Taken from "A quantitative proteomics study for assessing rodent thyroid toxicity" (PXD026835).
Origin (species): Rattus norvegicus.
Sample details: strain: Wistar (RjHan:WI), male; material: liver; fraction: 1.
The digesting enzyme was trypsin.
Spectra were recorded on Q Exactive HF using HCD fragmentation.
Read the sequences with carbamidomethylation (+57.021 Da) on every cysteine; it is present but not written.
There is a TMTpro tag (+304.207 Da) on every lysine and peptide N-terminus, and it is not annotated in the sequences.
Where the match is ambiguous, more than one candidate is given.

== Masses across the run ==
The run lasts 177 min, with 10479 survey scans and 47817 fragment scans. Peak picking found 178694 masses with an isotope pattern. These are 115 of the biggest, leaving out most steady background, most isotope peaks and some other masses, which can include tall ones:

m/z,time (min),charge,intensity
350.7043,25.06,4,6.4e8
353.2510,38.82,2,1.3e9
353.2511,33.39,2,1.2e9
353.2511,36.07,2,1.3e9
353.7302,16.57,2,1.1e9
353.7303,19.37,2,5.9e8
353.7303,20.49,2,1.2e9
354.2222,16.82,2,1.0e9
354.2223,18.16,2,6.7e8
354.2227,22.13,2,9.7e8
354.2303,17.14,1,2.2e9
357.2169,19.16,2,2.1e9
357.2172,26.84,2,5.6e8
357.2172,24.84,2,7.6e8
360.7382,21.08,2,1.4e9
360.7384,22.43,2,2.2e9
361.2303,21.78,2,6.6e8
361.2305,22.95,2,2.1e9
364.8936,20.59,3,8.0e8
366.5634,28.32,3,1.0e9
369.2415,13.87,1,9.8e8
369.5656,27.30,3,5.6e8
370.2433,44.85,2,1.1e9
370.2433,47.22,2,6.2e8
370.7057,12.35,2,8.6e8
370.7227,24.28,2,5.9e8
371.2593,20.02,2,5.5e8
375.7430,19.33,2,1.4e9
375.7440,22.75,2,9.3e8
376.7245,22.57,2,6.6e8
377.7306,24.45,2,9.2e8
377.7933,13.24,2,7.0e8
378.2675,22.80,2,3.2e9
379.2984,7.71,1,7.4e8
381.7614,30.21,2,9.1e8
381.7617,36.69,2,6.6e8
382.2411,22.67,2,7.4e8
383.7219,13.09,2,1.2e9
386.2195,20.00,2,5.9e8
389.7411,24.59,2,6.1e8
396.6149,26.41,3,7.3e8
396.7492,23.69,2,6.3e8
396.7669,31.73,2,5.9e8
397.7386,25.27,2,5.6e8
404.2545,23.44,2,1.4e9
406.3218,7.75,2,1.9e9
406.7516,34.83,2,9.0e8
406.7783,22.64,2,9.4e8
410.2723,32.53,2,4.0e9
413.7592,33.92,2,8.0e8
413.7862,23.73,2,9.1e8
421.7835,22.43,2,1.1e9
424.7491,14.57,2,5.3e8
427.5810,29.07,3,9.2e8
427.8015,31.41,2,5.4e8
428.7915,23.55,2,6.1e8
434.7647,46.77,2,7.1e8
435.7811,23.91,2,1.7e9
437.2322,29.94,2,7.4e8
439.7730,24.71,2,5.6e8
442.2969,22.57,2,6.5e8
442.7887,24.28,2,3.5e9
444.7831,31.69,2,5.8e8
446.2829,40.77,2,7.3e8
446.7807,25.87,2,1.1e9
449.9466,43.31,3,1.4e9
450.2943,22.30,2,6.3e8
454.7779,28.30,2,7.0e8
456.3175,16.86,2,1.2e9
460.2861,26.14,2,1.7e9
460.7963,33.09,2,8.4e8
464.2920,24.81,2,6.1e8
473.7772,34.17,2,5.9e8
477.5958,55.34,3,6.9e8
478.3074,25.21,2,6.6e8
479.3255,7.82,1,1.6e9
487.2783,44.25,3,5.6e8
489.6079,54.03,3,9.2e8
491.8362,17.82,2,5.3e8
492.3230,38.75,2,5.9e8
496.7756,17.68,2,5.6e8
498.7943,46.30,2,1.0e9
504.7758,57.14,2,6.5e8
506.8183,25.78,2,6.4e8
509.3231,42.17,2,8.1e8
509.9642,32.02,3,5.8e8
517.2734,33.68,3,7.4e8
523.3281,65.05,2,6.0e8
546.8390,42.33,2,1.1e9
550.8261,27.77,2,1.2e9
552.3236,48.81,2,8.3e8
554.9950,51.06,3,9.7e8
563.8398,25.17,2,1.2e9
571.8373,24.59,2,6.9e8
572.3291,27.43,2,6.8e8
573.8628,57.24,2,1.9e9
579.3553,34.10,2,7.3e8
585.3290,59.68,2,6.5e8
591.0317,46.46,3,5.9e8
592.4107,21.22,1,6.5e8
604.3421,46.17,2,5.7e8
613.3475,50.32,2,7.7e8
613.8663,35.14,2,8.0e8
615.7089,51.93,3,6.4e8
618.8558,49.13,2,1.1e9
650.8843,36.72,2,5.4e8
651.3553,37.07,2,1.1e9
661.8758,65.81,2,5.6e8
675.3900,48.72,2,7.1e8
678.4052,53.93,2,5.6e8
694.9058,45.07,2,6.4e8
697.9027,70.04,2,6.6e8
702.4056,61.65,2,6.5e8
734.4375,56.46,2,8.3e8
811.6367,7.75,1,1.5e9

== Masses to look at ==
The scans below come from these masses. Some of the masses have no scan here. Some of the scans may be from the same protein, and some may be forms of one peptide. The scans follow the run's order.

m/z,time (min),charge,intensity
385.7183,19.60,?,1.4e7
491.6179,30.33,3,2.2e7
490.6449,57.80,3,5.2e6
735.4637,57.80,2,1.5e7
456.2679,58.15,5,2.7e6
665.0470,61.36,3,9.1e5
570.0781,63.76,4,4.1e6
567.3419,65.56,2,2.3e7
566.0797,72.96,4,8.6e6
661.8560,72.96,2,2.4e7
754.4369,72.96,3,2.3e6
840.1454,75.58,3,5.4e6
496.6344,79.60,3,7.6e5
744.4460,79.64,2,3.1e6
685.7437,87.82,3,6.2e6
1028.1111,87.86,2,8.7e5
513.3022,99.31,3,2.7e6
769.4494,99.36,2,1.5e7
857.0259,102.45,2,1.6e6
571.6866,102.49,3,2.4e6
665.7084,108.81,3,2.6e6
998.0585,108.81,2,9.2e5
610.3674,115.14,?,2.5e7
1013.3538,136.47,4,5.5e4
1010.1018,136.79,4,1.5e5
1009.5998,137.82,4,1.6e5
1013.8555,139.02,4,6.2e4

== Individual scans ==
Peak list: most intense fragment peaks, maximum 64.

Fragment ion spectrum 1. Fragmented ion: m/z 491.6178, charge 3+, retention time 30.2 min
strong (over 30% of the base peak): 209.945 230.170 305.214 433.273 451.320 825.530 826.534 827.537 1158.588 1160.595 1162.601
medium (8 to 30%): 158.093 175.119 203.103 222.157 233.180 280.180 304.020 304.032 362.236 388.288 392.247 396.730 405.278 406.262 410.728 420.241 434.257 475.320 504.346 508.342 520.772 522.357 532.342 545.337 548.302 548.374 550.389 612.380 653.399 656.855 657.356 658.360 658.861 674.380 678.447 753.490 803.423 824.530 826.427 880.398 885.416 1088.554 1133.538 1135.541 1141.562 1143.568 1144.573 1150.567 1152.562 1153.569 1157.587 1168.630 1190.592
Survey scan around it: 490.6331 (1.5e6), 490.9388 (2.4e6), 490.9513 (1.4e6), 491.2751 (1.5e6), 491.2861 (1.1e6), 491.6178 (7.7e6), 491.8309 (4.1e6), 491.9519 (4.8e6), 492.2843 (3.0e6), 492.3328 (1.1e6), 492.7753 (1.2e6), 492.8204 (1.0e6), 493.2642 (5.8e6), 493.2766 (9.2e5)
Ion assignments: 451.320 is y(1) | 522.357 is y(2) | 653.399 is y(3) | 406.262 is b(1) | 410.728 is b(4)(2+) | 504.346 is y(2)-H2O | 545.337 is b(2)-NH3 | 674.380 is b(3)-NH3 | 803.423 is b(4)-NH3 | 305.214 is intact tag
Proposed sequence: TREEMAK
How sure: highly likely, 95%

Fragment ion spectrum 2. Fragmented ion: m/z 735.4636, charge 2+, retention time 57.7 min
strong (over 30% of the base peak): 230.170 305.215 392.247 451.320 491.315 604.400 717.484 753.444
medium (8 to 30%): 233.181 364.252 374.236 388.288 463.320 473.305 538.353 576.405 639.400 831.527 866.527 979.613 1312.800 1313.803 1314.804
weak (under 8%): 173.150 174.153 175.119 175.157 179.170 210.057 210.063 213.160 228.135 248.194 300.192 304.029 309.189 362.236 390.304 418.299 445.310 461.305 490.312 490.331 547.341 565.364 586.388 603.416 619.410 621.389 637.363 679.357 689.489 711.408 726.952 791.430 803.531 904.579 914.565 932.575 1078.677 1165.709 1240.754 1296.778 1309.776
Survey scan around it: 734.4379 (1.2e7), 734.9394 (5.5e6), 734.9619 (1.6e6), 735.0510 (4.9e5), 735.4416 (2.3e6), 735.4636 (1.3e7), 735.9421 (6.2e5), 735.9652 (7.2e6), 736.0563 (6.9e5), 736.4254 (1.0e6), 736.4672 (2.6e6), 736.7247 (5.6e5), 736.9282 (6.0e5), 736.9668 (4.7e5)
Ion assignments: 451.320 is y(1) | 538.353 is y(2) | 639.400 is y(3) | 753.444 is y(4) | 866.527 is y(5) | 979.613 is y(6) | 490.312 is y(6)(2+) | 1078.677 is y(7) | 392.247 is b(1) | 491.315 is b(2) | 604.400 is b(3) | 717.484 is b(4) | 831.527 is b(5) | 932.575 is b(6) | 621.389 is y(3)-H2O | 473.305 is b(2)-H2O | 586.388 is b(3)-H2O | 914.565 is b(6)-H2O | 364.252 is a(1) | 463.320 is a(2) | 576.405 is a(3) | 689.489 is a(4) | 803.531 is a(5) | 904.579 is a(6) | 726.952 is prec-NH3(2+) | 213.160 is internal VI | 228.135 is internal IN | 305.215 is intact tag
Proposed sequence: SVIINTSK
How sure: almost certain, 99%

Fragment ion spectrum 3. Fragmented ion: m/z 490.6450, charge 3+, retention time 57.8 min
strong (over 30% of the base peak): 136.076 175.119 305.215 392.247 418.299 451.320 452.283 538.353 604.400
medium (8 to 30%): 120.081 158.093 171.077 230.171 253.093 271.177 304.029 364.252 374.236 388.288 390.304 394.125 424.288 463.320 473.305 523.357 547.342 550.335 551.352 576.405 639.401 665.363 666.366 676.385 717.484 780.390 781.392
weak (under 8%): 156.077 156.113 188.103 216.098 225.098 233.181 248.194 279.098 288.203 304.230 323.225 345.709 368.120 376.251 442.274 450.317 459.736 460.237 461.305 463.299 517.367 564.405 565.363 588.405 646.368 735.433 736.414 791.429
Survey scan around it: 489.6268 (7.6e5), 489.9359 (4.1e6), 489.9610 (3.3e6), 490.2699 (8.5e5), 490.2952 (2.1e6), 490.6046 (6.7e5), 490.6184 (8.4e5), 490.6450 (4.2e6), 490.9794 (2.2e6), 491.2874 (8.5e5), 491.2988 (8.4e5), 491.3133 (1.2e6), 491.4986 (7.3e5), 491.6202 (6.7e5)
The same neutral mass as scan 2, in a different charge state and at about the same time. The peaks in common include scan 2's b(1), b(3), b(4), y(1), y(2) and y(3).
Ion assignments: 451.320 is y(1) | 538.353 is y(2) | 639.401 is y(3) | 392.247 is b(1) | 604.400 is b(3) | 717.484 is b(4) | 735.433 is y(4)-H2O | 736.414 is y(4)-NH3 | 473.305 is b(2)-H2O | 364.252 is a(1) | 463.320 is a(2) | 576.405 is a(3) | 305.215 is intact tag
Proposed sequence: SVIINTSK
How sure: almost certain, 99%

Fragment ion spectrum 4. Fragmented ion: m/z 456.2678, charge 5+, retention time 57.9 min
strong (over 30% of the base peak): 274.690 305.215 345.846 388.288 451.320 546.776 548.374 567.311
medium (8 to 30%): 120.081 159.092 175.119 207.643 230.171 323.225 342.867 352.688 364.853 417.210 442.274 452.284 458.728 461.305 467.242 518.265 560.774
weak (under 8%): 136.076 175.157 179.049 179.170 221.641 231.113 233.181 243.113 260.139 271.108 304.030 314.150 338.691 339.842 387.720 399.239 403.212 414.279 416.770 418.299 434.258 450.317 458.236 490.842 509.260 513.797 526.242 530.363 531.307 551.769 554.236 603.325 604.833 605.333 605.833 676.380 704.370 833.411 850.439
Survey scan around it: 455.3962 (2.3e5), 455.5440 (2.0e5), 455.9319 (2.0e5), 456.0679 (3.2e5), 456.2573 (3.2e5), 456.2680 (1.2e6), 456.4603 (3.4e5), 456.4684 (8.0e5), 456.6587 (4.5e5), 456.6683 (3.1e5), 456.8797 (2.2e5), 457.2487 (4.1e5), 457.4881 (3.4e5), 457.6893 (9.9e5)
Ion assignments: 451.320 is y(1) | 548.374 is y(2) | 274.690 is y(2)(2+) | 490.842 is y(3)(2+) | 452.284 is b(1) | 567.311 is b(2) | 704.370 is b(3) | 352.688 is b(3)(2+) | 833.411 is b(4) | 417.210 is b(4)(2+) | 530.363 is y(2)-H2O | 676.380 is a(3) | 120.081 is imm F | 305.215 is intact tag
Proposed sequence: FDHEM[Oxidation]FGLKPK
How sure: highly likely, 90%

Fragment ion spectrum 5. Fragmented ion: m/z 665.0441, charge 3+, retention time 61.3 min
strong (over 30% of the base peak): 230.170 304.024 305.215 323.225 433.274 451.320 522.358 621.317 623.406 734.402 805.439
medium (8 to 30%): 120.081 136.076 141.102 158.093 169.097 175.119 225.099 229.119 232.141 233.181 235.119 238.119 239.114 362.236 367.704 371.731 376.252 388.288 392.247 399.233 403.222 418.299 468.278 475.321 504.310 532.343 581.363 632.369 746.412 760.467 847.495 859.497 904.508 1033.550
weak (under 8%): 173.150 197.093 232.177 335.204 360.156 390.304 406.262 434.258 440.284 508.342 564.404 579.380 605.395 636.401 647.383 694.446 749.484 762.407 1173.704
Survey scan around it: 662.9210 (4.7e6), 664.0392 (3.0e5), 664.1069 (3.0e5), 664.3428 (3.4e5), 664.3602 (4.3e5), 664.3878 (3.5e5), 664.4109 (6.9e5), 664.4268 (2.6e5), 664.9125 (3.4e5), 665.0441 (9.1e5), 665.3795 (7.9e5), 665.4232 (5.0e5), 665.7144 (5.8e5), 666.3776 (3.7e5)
Ion assignments: 451.320 is y(1) | 522.358 is y(2) | 623.406 is y(3) | 760.467 is y(4) | 847.495 is y(5) | 392.247 is b(1) | 621.317 is b(4) | 734.402 is b(5) | 805.439 is b(6) | 904.508 is b(7) | 1033.550 is b(8) | 605.395 is y(3)-H2O | 371.731 is y(4)-H2O(2+) | 305.215 is intact tag
Proposed sequence: SGGDLAVEISHTAK
How sure: almost certain, 99%

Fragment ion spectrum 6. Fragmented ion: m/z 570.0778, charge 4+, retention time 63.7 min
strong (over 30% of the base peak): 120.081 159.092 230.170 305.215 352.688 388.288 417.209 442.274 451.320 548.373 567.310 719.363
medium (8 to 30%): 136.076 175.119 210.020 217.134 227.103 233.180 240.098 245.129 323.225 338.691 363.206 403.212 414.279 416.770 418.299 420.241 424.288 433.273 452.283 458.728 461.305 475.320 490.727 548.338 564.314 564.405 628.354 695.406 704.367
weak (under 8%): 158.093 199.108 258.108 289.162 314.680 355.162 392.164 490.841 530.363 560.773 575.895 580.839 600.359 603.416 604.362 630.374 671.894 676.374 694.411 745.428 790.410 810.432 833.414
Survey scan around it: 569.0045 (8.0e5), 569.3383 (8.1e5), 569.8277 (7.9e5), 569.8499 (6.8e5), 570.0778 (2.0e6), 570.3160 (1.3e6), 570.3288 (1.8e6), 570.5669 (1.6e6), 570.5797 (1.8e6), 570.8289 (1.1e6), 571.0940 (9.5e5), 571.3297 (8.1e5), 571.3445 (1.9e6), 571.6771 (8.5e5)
Same neutral mass as scan 4, at another charge, but 6 min later. Shared peaks include that scan's b(2), b(3), b(3)(2+), b(4), b(4)(2+), y(1), y(2) and y(3)(2+).
Ion assignments: 451.320 is y(1) | 548.373 is y(2) | 490.841 is y(3)(2+) | 575.895 is y(5)(2+) | 452.283 is b(1) | 567.310 is b(2) | 704.367 is b(3) | 352.688 is b(3)(2+) | 833.414 is b(4) | 417.209 is b(4)(2+) | 490.727 is b(5)(2+) | 530.363 is y(2)-H2O | 424.288 is a(1) | 676.374 is a(3) | 603.416 is internal GLK | 120.081 is imm F | 305.215 is intact tag
Proposed sequence: FDHEM[Oxidation]FGLKPK
How sure: almost certain, 99%

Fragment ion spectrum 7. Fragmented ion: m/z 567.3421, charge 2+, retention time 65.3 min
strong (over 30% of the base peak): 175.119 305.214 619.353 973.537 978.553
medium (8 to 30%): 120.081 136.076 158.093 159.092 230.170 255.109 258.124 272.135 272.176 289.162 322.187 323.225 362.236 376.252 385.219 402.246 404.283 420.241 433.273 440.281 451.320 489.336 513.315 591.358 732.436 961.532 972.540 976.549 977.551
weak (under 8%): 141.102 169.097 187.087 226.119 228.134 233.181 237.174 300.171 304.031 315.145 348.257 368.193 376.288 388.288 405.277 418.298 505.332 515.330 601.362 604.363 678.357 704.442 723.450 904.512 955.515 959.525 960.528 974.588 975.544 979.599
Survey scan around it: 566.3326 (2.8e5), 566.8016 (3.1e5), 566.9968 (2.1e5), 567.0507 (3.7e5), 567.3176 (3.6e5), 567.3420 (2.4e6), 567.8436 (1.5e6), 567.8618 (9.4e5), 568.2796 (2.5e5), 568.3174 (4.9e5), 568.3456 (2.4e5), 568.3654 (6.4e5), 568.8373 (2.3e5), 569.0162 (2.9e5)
Ion assignments: 175.119 is y(1) | 289.162 is y(2) | 402.246 is y(3) | 515.330 is y(4) | 362.236 is b(1) | 433.273 is b(2) | 619.353 is b(3) | 732.436 is b(4) | 158.093 is y(1)-NH3 | 272.135 is y(2)-NH3 | 385.219 is y(3)-NH3 | 405.277 is a(2) | 591.358 is a(3) | 704.442 is a(4) | 159.092 is imm W | 305.214 is intact tag
Proposed sequence: GAWILNR
How sure: almost certain, 98%

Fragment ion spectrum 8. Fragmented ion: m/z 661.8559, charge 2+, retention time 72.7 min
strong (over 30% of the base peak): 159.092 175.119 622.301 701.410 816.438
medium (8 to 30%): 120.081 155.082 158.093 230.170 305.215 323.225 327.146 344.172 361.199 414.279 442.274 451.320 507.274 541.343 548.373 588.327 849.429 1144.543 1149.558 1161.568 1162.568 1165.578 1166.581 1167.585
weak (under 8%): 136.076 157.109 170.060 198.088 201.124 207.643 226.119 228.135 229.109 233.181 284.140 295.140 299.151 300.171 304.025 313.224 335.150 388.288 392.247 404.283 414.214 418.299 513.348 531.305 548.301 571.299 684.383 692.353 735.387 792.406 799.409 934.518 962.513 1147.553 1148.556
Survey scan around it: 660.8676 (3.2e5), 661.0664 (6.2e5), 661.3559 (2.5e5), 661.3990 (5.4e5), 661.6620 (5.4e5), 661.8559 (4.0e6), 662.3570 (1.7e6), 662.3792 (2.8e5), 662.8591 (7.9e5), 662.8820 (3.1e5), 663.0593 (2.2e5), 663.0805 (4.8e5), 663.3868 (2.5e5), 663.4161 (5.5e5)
Ion assignments: 175.119 is y(1) | 361.199 is y(2) | 531.305 is y(4) | 588.327 is y(5) | 701.410 is y(6) | 816.438 is y(7) | 392.247 is b(1) | 507.274 is b(2) | 622.301 is b(3) | 735.387 is b(4) | 792.406 is b(5) | 849.429 is b(6) | 962.513 is b(7) | 157.109 is y(1)-H2O | 158.093 is y(1)-NH3 | 344.172 is y(2)-NH3 | 571.299 is y(5)-NH3 | 684.383 is y(6)-NH3 | 799.409 is y(7)-NH3 | 934.518 is a(7) | 228.135 is internal IGG | 300.171 is internal LW | 414.214 is internal GGLW | 159.092 is imm W | 305.215 is intact tag
Proposed sequence: SDDIGGLWR
How sure: almost certain, 99%

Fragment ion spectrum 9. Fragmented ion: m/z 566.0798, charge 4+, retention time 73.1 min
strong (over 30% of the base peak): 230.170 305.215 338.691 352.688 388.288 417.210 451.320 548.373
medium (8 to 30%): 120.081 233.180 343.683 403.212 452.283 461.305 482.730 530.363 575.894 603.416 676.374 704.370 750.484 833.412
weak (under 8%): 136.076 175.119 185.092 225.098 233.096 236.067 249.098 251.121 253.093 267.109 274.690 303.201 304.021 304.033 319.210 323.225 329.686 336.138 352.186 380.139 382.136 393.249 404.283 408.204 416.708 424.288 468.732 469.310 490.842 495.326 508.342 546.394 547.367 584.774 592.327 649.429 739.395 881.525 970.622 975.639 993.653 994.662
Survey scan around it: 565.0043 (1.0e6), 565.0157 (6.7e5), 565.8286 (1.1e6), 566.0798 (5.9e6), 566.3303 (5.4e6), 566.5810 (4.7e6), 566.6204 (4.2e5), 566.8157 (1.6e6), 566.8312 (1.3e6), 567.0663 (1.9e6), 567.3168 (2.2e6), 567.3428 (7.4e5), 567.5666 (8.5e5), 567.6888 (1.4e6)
Against scan 6, the neutral mass is about 15.99 Da lighter. Recurring here: scan 6's b(3), b(3)(2+), b(4), b(4)(2+), y(1), y(2), y(3)(2+) and y(5)(2+). Moved by the same mass, divided by the ion's charge: that scan's b(5)(2+) to 482.730.
Ion assignments: 451.320 is y(1) | 548.373 is y(2) | 274.690 is y(2)(2+) | 490.842 is y(3)(2+) | 575.894 is y(5)(2+) | 649.429 is y(6)(2+) | 452.283 is b(1) | 704.370 is b(3) | 352.688 is b(3)(2+) | 833.412 is b(4) | 417.210 is b(4)(2+) | 482.730 is b(5)(2+) | 584.774 is b(7)(2+) | 530.363 is y(2)-H2O | 343.683 is b(3)-H2O(2+) | 408.204 is b(4)-H2O(2+) | 424.288 is a(1) | 676.374 is a(3) | 225.098 is internal DH-CO | 249.098 is internal HE-H2O | 253.093 is internal DH | 267.109 is internal HE | 336.138 is internal MFG | 382.136 is internal DHE | 546.394 is internal LK | 603.416 is internal GLK | 750.484 is internal FGLK | 120.081 is imm F | 305.215 is intact tag
Proposed sequence: FDHEMFGLKPK
How sure: almost certain, 99%

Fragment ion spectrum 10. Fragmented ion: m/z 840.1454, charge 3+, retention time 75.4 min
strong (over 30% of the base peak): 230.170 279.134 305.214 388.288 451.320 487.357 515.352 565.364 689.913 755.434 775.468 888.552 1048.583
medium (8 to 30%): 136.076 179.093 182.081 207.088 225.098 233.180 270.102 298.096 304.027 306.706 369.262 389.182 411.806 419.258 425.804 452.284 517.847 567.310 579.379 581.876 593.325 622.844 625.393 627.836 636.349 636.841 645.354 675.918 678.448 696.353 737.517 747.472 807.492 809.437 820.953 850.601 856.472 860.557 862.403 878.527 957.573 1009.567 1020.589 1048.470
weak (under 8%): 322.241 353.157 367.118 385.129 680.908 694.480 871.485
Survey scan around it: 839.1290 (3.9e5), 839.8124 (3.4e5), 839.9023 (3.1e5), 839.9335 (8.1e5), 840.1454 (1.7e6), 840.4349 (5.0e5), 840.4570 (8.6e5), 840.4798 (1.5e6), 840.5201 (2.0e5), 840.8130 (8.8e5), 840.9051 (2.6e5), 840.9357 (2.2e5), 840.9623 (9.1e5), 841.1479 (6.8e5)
Ion assignments: 451.320 is y(1) | 565.364 is y(2) | 678.448 is y(3) | 807.492 is y(4) | 878.527 is y(5) | 1009.567 is y(6) | 737.517 is b(1) | 369.262 is b(1)(2+) | 850.601 is b(2) | 425.804 is b(2)(2+) | 517.847 is b(4)(2+) | 581.876 is b(5)(2+) | 625.393 is b(6)(2+) | 689.913 is b(7)(2+) | 755.434 is b(8)(2+) | 820.953 is b(9)(2+) | 856.472 is b(10)(2+) | 680.908 is b(7)-H2O(2+) | 305.214 is intact tag
Proposed sequence: KLPSQSEMMAEINK
How sure: almost certain, 99%

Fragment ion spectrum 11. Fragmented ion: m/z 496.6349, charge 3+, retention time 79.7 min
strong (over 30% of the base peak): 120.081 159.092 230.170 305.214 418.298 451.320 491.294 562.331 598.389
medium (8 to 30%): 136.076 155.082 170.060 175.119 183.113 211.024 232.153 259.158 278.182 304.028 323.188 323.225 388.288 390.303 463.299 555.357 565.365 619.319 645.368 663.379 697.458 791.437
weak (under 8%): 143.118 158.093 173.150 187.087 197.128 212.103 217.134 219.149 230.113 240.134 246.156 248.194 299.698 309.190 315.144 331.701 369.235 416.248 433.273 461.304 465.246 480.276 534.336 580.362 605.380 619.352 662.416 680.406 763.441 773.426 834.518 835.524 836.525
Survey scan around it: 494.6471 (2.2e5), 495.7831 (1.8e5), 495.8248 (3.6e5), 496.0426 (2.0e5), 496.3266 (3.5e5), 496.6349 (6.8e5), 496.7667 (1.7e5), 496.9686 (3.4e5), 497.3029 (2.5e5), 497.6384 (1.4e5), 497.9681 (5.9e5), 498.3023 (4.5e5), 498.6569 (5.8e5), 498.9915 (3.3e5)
Ion assignments: 451.320 is y(1) | 598.389 is y(2) | 299.698 is y(2)(2+) | 697.458 is y(3) | 491.294 is b(1) | 562.331 is b(2) | 663.379 is b(3) | 791.437 is b(4) | 645.368 is b(3)-H2O | 773.426 is b(4)-H2O | 463.299 is a(1) | 534.336 is a(2) | 763.441 is a(4) | 212.103 is internal TQ-H2O | 230.113 is internal TQ | 120.081 is imm F | 159.092 is imm W | 305.214 is intact tag
Proposed sequence: WATQVFK
How sure: almost certain, 99%

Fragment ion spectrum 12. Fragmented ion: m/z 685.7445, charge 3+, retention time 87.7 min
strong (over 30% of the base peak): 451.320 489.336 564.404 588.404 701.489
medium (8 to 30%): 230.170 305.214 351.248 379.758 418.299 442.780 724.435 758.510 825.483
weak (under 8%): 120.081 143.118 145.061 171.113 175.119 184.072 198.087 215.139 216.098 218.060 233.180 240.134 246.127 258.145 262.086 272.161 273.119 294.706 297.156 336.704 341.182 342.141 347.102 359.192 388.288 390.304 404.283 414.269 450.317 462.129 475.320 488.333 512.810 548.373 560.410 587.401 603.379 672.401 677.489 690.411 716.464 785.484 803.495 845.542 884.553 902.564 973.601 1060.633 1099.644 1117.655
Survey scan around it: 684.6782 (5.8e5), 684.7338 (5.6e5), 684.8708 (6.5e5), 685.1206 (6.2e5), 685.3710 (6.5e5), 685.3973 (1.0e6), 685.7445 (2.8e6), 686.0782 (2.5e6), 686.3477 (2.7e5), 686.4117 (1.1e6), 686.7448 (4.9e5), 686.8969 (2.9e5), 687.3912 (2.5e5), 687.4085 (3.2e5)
Ion assignments: 451.320 is y(1) | 564.404 is y(2) | 724.435 is y(3) | 825.483 is y(4) | 418.299 is b(1) | 489.336 is b(2) | 588.404 is b(3) | 701.489 is b(4) | 758.510 is b(5) | 845.542 is b(6) | 902.564 is b(7) | 973.601 is b(8) | 1060.633 is b(9) | 1117.655 is b(10) | 884.553 is b(7)-H2O | 1099.644 is b(10)-H2O | 390.304 is a(1) | 560.410 is a(3) | 143.118 is internal AV-CO | 145.061 is internal GS | 171.113 is internal AV | 198.087 is internal SGA-H2O | 215.139 is internal LT | 216.098 is internal SGA | 240.134 is internal IGS-H2O | 258.145 is internal IGS | 262.086 is internal TC | 272.161 is internal GLT | 273.119 is internal GSGA | 359.192 is internal SGLT | 305.214 is intact tag
Proposed sequence: IAVIGSGASGLTCIK
How sure: almost certain, 99%

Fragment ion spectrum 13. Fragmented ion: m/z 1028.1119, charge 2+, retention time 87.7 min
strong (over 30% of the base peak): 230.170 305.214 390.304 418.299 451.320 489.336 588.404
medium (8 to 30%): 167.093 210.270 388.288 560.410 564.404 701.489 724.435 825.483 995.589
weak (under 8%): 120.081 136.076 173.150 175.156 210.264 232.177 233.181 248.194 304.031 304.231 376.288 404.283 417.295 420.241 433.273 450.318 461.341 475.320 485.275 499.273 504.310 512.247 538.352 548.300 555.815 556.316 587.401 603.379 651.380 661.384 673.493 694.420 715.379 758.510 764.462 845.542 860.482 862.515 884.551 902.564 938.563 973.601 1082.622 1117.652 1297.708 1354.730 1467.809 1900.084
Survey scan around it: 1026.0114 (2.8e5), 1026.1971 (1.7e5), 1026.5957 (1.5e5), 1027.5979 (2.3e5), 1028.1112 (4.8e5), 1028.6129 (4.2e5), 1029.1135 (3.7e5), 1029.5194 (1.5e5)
Same neutral mass as scan 12, in a different charge state and at about the same time. Recurring here: scan 12's b(6), b(7), b(8), b(10), y(1), y(2), y(3) and y(4).
Ion assignments: 451.320 is y(1) | 564.404 is y(2) | 724.435 is y(3) | 825.483 is y(4) | 938.563 is y(5) | 995.589 is y(6) | 1082.622 is y(7) | 1297.708 is y(10) | 1354.730 is y(11) | 1467.809 is y(12) | 418.299 is b(1) | 489.336 is b(2) | 588.404 is b(3) | 701.489 is b(4) | 758.510 is b(5) | 845.542 is b(6) | 902.564 is b(7) | 973.601 is b(8) | 1117.652 is b(10) | 884.551 is b(7)-H2O | 390.304 is a(1) | 461.341 is a(2) | 560.410 is a(3) | 673.493 is a(4) | 305.214 is intact tag
Proposed sequence: IAVIGSGASGLTCIK
How sure: almost certain, 99%

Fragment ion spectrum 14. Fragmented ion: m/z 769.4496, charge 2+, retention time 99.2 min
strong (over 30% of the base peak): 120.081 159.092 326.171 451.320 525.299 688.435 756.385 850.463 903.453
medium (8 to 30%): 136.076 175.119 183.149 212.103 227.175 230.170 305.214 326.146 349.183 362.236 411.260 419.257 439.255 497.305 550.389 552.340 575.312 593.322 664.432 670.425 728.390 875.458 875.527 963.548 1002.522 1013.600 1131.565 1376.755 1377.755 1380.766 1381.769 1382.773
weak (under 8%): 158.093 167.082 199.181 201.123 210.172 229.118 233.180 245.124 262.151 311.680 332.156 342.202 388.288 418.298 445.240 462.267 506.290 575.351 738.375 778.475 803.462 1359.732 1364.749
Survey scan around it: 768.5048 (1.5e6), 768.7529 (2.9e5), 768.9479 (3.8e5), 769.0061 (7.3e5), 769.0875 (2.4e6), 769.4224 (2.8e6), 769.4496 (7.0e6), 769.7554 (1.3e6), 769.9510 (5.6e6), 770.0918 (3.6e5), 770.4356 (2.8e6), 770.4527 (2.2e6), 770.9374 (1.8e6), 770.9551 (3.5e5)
Ion assignments: 175.119 is y(1) | 262.151 is y(2) | 349.183 is y(3) | 462.267 is y(4) | 575.351 is y(5) | 688.435 is y(6) | 803.462 is y(7) | 1013.600 is y(9) | 362.236 is b(1) | 525.299 is b(2) | 850.463 is b(5) | 963.548 is b(6) | 158.093 is y(1)-NH3 | 245.124 is y(2)-NH3 | 332.156 is y(3)-NH3 | 445.240 is y(4)-NH3 | 670.425 is y(6)-H2O | 497.305 is a(2) | 326.171 is internal PID | 342.202 is internal IDI | 439.255 is internal PIDI | 552.340 is internal PIDIL | 136.076 is imm Y | 305.214 is intact tag
Proposed sequence: GYPIDILLSSR
How sure: almost certain, 99%
Likely also present: NSSYFVEWIPNNVK, 3+, precursor 769.09. Ions: 451.320 is y(1) | 506.290 is b(2) | 550.389 is y(2) | 593.322 is b(3) | 664.432 is y(3) | 756.385 is b(4) | 778.475 is y(4) | 875.527 is y(5) | 903.453 is b(5) | 1002.522 is b(6) | 1131.565 is b(7)

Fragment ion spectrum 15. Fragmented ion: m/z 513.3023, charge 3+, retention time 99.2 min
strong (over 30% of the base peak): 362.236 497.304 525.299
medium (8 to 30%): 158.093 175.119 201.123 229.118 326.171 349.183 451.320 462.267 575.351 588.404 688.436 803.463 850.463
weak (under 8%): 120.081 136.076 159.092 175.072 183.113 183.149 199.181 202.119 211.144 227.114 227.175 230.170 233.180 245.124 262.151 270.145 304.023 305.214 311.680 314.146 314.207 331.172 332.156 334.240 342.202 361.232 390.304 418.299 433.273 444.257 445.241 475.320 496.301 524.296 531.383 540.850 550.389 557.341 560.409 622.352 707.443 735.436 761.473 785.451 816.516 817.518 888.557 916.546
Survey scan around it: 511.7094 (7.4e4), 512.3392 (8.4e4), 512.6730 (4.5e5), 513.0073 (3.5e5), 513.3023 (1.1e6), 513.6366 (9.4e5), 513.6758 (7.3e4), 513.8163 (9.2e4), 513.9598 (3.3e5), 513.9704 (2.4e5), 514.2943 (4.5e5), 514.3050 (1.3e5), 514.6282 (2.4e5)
Same neutral mass as scan 14, in a different charge state and at about the same time. Shared peaks include that scan's b(5), y(1), y(2), y(3), y(4), y(5), y(6) and y(7).
Ion assignments: 175.119 is y(1) | 262.151 is y(2) | 349.183 is y(3) | 462.267 is y(4) | 575.351 is y(5) | 688.436 is y(6) | 803.463 is y(7) | 916.546 is y(8) | 362.236 is b(1) | 525.299 is b(2) | 622.352 is b(3) | 735.436 is b(4) | 850.463 is b(5) | 158.093 is y(1)-NH3 | 245.124 is y(2)-NH3 | 331.172 is y(3)-H2O | 332.156 is y(3)-NH3 | 444.257 is y(4)-H2O | 445.241 is y(4)-NH3 | 557.341 is y(5)-H2O | 785.451 is y(7)-H2O | 334.240 is a(1) | 497.304 is a(2) | 707.443 is a(4) | 175.072 is internal SS | 183.113 is internal LS-H2O | 183.149 is internal PI-CO | 199.181 is internal IL-CO | 201.123 is internal LS | 211.144 is internal PI | 227.175 is internal IL | 229.118 is internal ID | 314.207 is internal LLS | 326.171 is internal PID | 342.202 is internal IDI | 136.076 is imm Y | 305.214 is intact tag
Proposed sequence: GYPIDILLSSR
How sure: almost certain, 99%

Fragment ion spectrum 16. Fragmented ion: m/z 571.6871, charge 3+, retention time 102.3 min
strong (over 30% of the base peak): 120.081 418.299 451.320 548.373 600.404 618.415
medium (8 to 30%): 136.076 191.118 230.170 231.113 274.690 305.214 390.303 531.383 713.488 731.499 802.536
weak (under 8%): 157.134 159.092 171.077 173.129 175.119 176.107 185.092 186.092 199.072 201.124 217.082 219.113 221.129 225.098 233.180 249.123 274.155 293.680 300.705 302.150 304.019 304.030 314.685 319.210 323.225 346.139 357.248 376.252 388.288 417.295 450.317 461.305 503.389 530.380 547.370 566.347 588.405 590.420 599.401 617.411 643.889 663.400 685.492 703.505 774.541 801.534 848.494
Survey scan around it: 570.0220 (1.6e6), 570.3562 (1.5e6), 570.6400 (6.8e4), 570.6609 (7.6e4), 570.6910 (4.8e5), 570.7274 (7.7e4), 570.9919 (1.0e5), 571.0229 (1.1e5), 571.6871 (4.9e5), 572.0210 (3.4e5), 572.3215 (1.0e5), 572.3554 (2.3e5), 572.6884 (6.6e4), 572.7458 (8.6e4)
Ion assignments: 451.320 is y(1) | 548.373 is y(2) | 274.690 is y(2)(2+) | 663.400 is y(3) | 418.299 is b(1) | 531.383 is b(2) | 618.415 is b(3) | 731.499 is b(4) | 802.536 is b(5) | 600.404 is b(3)-H2O | 713.488 is b(4)-H2O | 390.303 is a(1) | 503.389 is a(2) | 590.420 is a(3) | 703.505 is a(4) | 774.541 is a(5) | 173.129 is internal LS-CO | 191.118 is internal AF-CO | 199.072 is internal TD-H2O | 201.124 is internal LS | 217.082 is internal TD | 219.113 is internal AF | 221.129 is internal FT-CO | 231.113 is internal FT-H2O | 249.123 is internal FT | 120.081 is imm F | 305.214 is intact tag
Proposed sequence: LLSLAFTDPK
How sure: almost certain, 99%

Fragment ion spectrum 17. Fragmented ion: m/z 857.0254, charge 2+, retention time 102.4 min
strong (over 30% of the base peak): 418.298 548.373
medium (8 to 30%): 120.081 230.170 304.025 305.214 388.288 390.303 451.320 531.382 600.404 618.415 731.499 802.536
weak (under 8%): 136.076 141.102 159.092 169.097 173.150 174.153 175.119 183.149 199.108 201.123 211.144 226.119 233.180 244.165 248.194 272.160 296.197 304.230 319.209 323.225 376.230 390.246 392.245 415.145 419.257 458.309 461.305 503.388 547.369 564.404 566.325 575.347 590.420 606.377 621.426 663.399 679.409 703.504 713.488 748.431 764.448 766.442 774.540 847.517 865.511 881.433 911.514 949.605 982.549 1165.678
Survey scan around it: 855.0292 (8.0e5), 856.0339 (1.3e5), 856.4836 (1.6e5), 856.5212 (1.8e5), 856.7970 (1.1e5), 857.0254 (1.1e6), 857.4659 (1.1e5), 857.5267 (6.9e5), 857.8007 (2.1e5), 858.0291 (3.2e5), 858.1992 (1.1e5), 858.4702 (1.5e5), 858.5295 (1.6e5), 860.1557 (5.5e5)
Same neutral mass as scan 16, at another charge and at about the same time. Shared peaks include scan 16's b(1), b(2), b(3), b(4), b(5), y(1), y(2) and y(3).
Ion assignments: 451.320 is y(1) | 548.373 is y(2) | 663.399 is y(3) | 764.448 is y(4) | 911.514 is y(5) | 982.549 is y(6) | 418.298 is b(1) | 531.382 is b(2) | 618.415 is b(3) | 731.499 is b(4) | 802.536 is b(5) | 949.605 is b(6) | 1165.678 is b(8) | 600.404 is b(3)-H2O | 713.488 is b(4)-H2O | 390.303 is a(1) | 503.388 is a(2) | 590.420 is a(3) | 703.504 is a(4) | 774.540 is a(5) | 201.123 is internal LS | 272.160 is internal SLA | 120.081 is imm F | 305.214 is intact tag
Proposed sequence: LLSLAFTDPK
How sure: almost certain, 99%

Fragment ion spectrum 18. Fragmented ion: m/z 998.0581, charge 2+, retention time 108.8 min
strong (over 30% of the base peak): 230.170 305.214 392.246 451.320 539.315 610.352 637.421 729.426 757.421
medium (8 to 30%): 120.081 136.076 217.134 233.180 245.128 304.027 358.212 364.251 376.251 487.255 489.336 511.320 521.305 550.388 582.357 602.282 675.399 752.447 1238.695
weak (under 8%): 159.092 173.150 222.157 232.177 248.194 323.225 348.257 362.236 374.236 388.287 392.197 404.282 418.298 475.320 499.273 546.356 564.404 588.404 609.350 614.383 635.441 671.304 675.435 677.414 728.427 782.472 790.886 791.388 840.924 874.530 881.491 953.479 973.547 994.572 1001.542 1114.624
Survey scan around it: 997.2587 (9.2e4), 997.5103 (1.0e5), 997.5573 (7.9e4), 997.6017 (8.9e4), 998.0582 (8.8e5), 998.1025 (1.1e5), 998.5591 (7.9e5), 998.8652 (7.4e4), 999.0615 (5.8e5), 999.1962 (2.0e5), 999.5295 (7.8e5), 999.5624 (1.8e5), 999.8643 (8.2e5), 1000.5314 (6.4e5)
Ion assignments: 451.320 is y(1) | 550.388 is y(2) | 637.421 is y(3) | 752.447 is y(4) | 881.491 is y(5) | 994.572 is y(6) | 1238.695 is y(8) | 392.246 is b(1) | 539.315 is b(2) | 610.352 is b(3) | 757.421 is b(4) | 1001.542 is b(6) | 1114.624 is b(7) | 521.305 is b(2)-H2O | 364.251 is a(1) | 511.320 is a(2) | 582.357 is a(3) | 729.426 is a(4) | 973.547 is a(6) | 217.134 is internal FP-CO | 245.128 is internal FP | 358.212 is internal PFL | 392.197 is internal FPF | 487.255 is internal PFLE | 602.282 is internal PFLED | 120.081 is imm F | 305.214 is intact tag
Proposed sequence: SFAFPFLEDSVK
How sure: almost certain, 99%

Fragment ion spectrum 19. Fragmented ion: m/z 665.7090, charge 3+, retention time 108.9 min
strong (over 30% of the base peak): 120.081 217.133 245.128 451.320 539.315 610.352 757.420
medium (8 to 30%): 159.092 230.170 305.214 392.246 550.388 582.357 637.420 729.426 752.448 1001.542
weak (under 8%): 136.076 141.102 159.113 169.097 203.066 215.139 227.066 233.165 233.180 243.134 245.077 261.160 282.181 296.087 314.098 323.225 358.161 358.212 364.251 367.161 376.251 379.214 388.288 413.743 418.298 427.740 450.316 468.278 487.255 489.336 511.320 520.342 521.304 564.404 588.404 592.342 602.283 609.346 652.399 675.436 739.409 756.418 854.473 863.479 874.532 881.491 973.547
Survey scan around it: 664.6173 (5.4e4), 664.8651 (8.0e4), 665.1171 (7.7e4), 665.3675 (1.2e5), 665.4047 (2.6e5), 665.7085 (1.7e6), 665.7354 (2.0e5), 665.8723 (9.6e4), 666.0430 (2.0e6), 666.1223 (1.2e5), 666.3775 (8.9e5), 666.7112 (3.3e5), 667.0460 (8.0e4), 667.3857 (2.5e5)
The same neutral mass as scan 18, in a different charge state and at about the same time. The peaks in common include that scan's b(3), b(4), b(6), y(1), y(2), y(3), y(4) and y(5).
Ion assignments: 451.320 is y(1) | 550.388 is y(2) | 637.420 is y(3) | 752.448 is y(4) | 881.491 is y(5) | 392.246 is b(1) | 539.315 is b(2) | 610.352 is b(3) | 757.420 is b(4) | 854.473 is b(5) | 1001.542 is b(6) | 863.479 is y(5)-H2O | 521.304 is b(2)-H2O | 592.342 is b(3)-H2O | 739.409 is b(4)-H2O | 364.251 is a(1) | 511.320 is a(2) | 582.357 is a(3) | 729.426 is a(4) | 973.547 is a(6) | 203.066 is internal DS | 215.139 is internal LE-CO | 217.133 is internal FP-CO | 227.066 is internal ED-H2O | 233.165 is internal FL-CO | 243.134 is internal LE | 245.077 is internal ED | 245.128 is internal FP | 261.160 is internal FL | 358.161 is internal LED | 358.212 is internal PFL | 487.255 is internal PFLE | 602.283 is internal PFLED | 120.081 is imm F | 305.214 is intact tag
Proposed sequence: SFAFPFLEDSVK
How sure: almost certain, 99%

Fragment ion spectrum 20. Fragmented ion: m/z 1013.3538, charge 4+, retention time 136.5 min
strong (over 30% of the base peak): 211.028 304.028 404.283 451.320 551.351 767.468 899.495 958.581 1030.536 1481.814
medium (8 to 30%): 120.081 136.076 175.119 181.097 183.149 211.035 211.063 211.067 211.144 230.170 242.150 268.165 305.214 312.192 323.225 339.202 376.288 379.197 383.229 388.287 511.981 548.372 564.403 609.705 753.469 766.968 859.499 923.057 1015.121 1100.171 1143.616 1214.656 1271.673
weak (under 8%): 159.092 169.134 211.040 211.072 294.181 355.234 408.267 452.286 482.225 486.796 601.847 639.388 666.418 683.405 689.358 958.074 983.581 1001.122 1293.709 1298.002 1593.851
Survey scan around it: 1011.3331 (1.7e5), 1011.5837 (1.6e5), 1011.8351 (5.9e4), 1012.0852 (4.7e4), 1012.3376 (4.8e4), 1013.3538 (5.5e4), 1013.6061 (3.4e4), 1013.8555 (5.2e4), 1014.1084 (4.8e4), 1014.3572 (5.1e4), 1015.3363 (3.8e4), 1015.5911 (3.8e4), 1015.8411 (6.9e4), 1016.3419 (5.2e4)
Ion assignments: 175.119 is y(1) | 689.358 is y(6) | 899.495 is y(8) | 1030.536 is y(9) | 1143.616 is y(10) | 1214.656 is y(11) | 1271.673 is y(12) | 404.283 is b(1) | 551.351 is b(2) | 859.499 is b(5) | 767.468 is b(8)(2+) | 923.057 is b(11)(2+) | 958.581 is b(12)(2+) | 1015.121 is b(13)(2+) | 1100.171 is b(15)(2+) | 376.288 is a(1) | 183.149 is internal PI-CO | 211.144 is internal PI | 242.150 is internal IQ | 294.181 is internal PTL-H2O | 312.192 is internal PTL | 355.234 is internal LIQ | 383.229 is internal PTLA | 983.581 is internal PPNLEK | 120.081 is imm F | 305.214 is intact tag
Proposed sequence: VFPPNLEKPTLAIIGLIQP[Oxidation]LGAIMPISELQGR
How sure: highly likely, 90%

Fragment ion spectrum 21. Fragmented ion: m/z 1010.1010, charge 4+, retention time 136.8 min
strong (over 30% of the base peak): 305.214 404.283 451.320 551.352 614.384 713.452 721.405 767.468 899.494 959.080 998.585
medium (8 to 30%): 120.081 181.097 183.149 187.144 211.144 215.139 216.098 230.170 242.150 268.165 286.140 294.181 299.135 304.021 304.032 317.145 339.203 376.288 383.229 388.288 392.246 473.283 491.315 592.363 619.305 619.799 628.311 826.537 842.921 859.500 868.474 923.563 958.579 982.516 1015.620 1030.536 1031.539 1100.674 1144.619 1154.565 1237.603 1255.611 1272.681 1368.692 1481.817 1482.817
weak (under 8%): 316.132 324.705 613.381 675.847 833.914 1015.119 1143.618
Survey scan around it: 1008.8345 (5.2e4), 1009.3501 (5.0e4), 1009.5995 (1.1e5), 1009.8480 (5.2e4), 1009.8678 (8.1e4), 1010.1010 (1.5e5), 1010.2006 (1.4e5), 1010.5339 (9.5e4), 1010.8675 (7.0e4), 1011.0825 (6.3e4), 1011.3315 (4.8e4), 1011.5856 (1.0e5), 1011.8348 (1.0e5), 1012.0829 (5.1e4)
Ion assignments: 473.283 is y(4) | 899.494 is y(8) | 1030.536 is y(9) | 1143.618 is y(10) | 1481.817 is y(14) | 404.283 is b(1) | 551.352 is b(2) | 859.500 is b(5) | 767.468 is b(8)(2+) | 958.579 is b(12)(2+) | 1015.119 is b(13)(2+) | 376.288 is a(1) | 242.150 is internal LGA | 268.165 is internal PLG | 339.203 is internal IQP | 383.229 is internal PTLA | 120.081 is imm F | 305.214 is intact tag | 959.080 is b(12)(2+) iso1 | 1015.620 is b(13)(2+) iso1 | 1031.539 is y(9) iso1 | 1144.619 is y(10) iso1 | 1482.817 is y(14) iso1
Proposed sequence: VFPPNLEKPTLAIIGLIQPLGAIMPISELQGR at M+3
How sure: highly likely, 90%

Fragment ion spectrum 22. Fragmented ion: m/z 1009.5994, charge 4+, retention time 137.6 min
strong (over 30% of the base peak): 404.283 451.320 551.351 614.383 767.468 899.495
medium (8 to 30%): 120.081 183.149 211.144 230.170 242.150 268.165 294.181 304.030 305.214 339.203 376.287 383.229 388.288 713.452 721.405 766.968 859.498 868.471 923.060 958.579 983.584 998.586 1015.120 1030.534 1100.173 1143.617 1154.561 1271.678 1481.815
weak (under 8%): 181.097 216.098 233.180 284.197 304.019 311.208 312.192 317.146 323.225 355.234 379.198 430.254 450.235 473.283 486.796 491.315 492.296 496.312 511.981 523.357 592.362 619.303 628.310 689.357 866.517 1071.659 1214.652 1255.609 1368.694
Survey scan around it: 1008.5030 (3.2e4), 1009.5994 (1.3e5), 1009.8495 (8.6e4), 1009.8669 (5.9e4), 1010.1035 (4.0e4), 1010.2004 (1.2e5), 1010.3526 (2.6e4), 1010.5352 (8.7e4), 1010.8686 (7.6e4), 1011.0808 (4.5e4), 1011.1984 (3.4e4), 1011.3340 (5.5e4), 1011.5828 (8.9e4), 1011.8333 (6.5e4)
Ion assignments: 473.283 is y(4) | 689.357 is y(6) | 899.495 is y(8) | 1030.534 is y(9) | 1143.617 is y(10) | 1214.652 is y(11) | 1271.678 is y(12) | 1481.815 is y(14) | 404.283 is b(1) | 551.351 is b(2) | 859.498 is b(5) | 767.468 is b(8)(2+) | 866.517 is b(10)(2+) | 923.060 is b(11)(2+) | 958.579 is b(12)(2+) | 1015.120 is b(13)(2+) | 1071.659 is b(14)(2+) | 1100.173 is b(15)(2+) | 376.287 is a(1) | 523.357 is a(2) | 183.149 is internal PL-CO | 211.144 is internal PL | 242.150 is internal IQ | 268.165 is internal PLG | 284.197 is internal IIG | 294.181 is internal PTL-H2O | 312.192 is internal PTL | 339.203 is internal IQP | 355.234 is internal LIQ | 383.229 is internal PTLA | 496.312 is internal PTLAI | 983.584 is internal PPNLEK | 120.081 is imm F | 305.214 is intact tag
Proposed sequence: VFPPNLEKPTLAIIGLIQPLGAIMPISELQGR at M+1
How sure: almost certain, 98%

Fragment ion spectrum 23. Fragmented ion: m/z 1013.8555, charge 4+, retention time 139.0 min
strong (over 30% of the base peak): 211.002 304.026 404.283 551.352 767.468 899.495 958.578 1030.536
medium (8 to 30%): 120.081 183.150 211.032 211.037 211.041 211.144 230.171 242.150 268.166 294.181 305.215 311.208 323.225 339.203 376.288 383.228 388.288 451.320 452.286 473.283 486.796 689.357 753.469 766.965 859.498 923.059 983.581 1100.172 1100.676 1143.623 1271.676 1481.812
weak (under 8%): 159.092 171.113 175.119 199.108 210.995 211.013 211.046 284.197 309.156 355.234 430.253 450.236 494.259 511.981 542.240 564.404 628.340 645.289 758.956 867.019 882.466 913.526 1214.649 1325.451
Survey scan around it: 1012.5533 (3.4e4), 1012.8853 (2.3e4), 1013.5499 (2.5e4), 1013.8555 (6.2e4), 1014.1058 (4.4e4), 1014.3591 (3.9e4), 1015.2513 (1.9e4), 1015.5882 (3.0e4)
Ion assignments: 175.119 is y(1) | 473.283 is y(4) | 689.357 is y(6) | 899.495 is y(8) | 1030.536 is y(9) | 1143.623 is y(10) | 1214.649 is y(11) | 1271.676 is y(12) | 404.283 is b(1) | 551.352 is b(2) | 859.498 is b(5) | 767.468 is b(8)(2+) | 923.059 is b(11)(2+) | 958.578 is b(12)(2+) | 1100.172 is b(15)(2+) | 882.466 is y(8)-NH3 | 758.956 is b(8)-NH3(2+) | 376.288 is a(1) | 171.113 is internal IG | 183.150 is internal PI-CO | 199.108 is internal PT | 211.144 is internal PI | 242.150 is internal IQ | 284.197 is internal IIG | 309.156 is internal PPN | 355.234 is internal LIQ | 383.228 is internal PTLA | 983.581 is internal PPNLEK | 120.081 is imm F | 305.215 is intact tag | 1100.676 is b(15)(2+) iso1
Proposed sequence: VFPPNLEKPTLAIIGLIQP[Oxidation]LGAIMPISELQGR at M+2
How sure: highly likely, 90%

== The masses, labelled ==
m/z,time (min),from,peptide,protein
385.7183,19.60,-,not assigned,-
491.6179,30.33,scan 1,TREEMAK,Fmo5
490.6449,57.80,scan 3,SVIINTSK,Fmo5
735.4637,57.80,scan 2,SVIINTSK,Fmo5
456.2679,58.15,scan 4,FDHEM[Oxidation]FGLKPK,Fmo5
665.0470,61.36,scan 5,SGGDLAVEISHTAK,Fmo5
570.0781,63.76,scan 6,FDHEM[Oxidation]FGLKPK,Fmo5
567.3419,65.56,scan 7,GAWILNR,Fmo5
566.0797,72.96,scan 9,FDHEMFGLKPK,Fmo5
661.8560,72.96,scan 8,SDDIGGLWR,Fmo5
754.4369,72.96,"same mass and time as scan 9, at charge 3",FDHEMFGLKPK,Fmo5
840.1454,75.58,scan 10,KLPSQSEMMAEINK,Fmo5
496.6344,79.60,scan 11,WATQVFK,Fmo5 (or a close relative)
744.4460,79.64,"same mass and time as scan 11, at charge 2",WATQVFK,Fmo5 (or a close relative)
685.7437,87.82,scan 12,IAVIGSGASGLTCIK,Fmo5
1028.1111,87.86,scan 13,IAVIGSGASGLTCIK,Fmo5
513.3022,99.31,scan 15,GYPIDILLSSR,Fmo5
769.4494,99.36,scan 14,GYPIDILLSSR,Fmo5
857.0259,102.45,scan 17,LLSLAFTDPK,Fmo5
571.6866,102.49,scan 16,LLSLAFTDPK,Fmo5
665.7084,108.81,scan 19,SFAFPFLEDSVK,Fmo5
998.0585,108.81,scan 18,SFAFPFLEDSVK,Fmo5
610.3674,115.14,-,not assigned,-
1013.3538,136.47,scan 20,VFPPNLEKPTLAIIGLIQP[Oxidation]LGAIMPISELQGR,Fmo5
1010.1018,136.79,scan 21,VFPPNLEKPTLAIIGLIQPLGAIMPISELQGR at M+3,Fmo5
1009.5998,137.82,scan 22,VFPPNLEKPTLAIIGLIQPLGAIMPISELQGR at M+1,Fmo5
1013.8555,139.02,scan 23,VFPPNLEKPTLAIIGLIQP[Oxidation]LGAIMPISELQGR at M+2,Fmo5

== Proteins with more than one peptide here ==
- Scans 1, 2, 3, 4, 5, 6, 7, 8, 9, 10, 11, 12, 13, 14, 15, 16, 17, 18, 19, 20, 21, 22 and 23: 13 peptides of Flavin-containing monooxygenase 5 (Fmo5, Q8K4C0). These scans cover residues 6-20, 35-43, 58-65, 196-209, 218-224, 229-239, 265-275, 333-344, 356-394, 398-418 and 449-458 of its 533 residues. 1 of the peptides could also come from a close relative.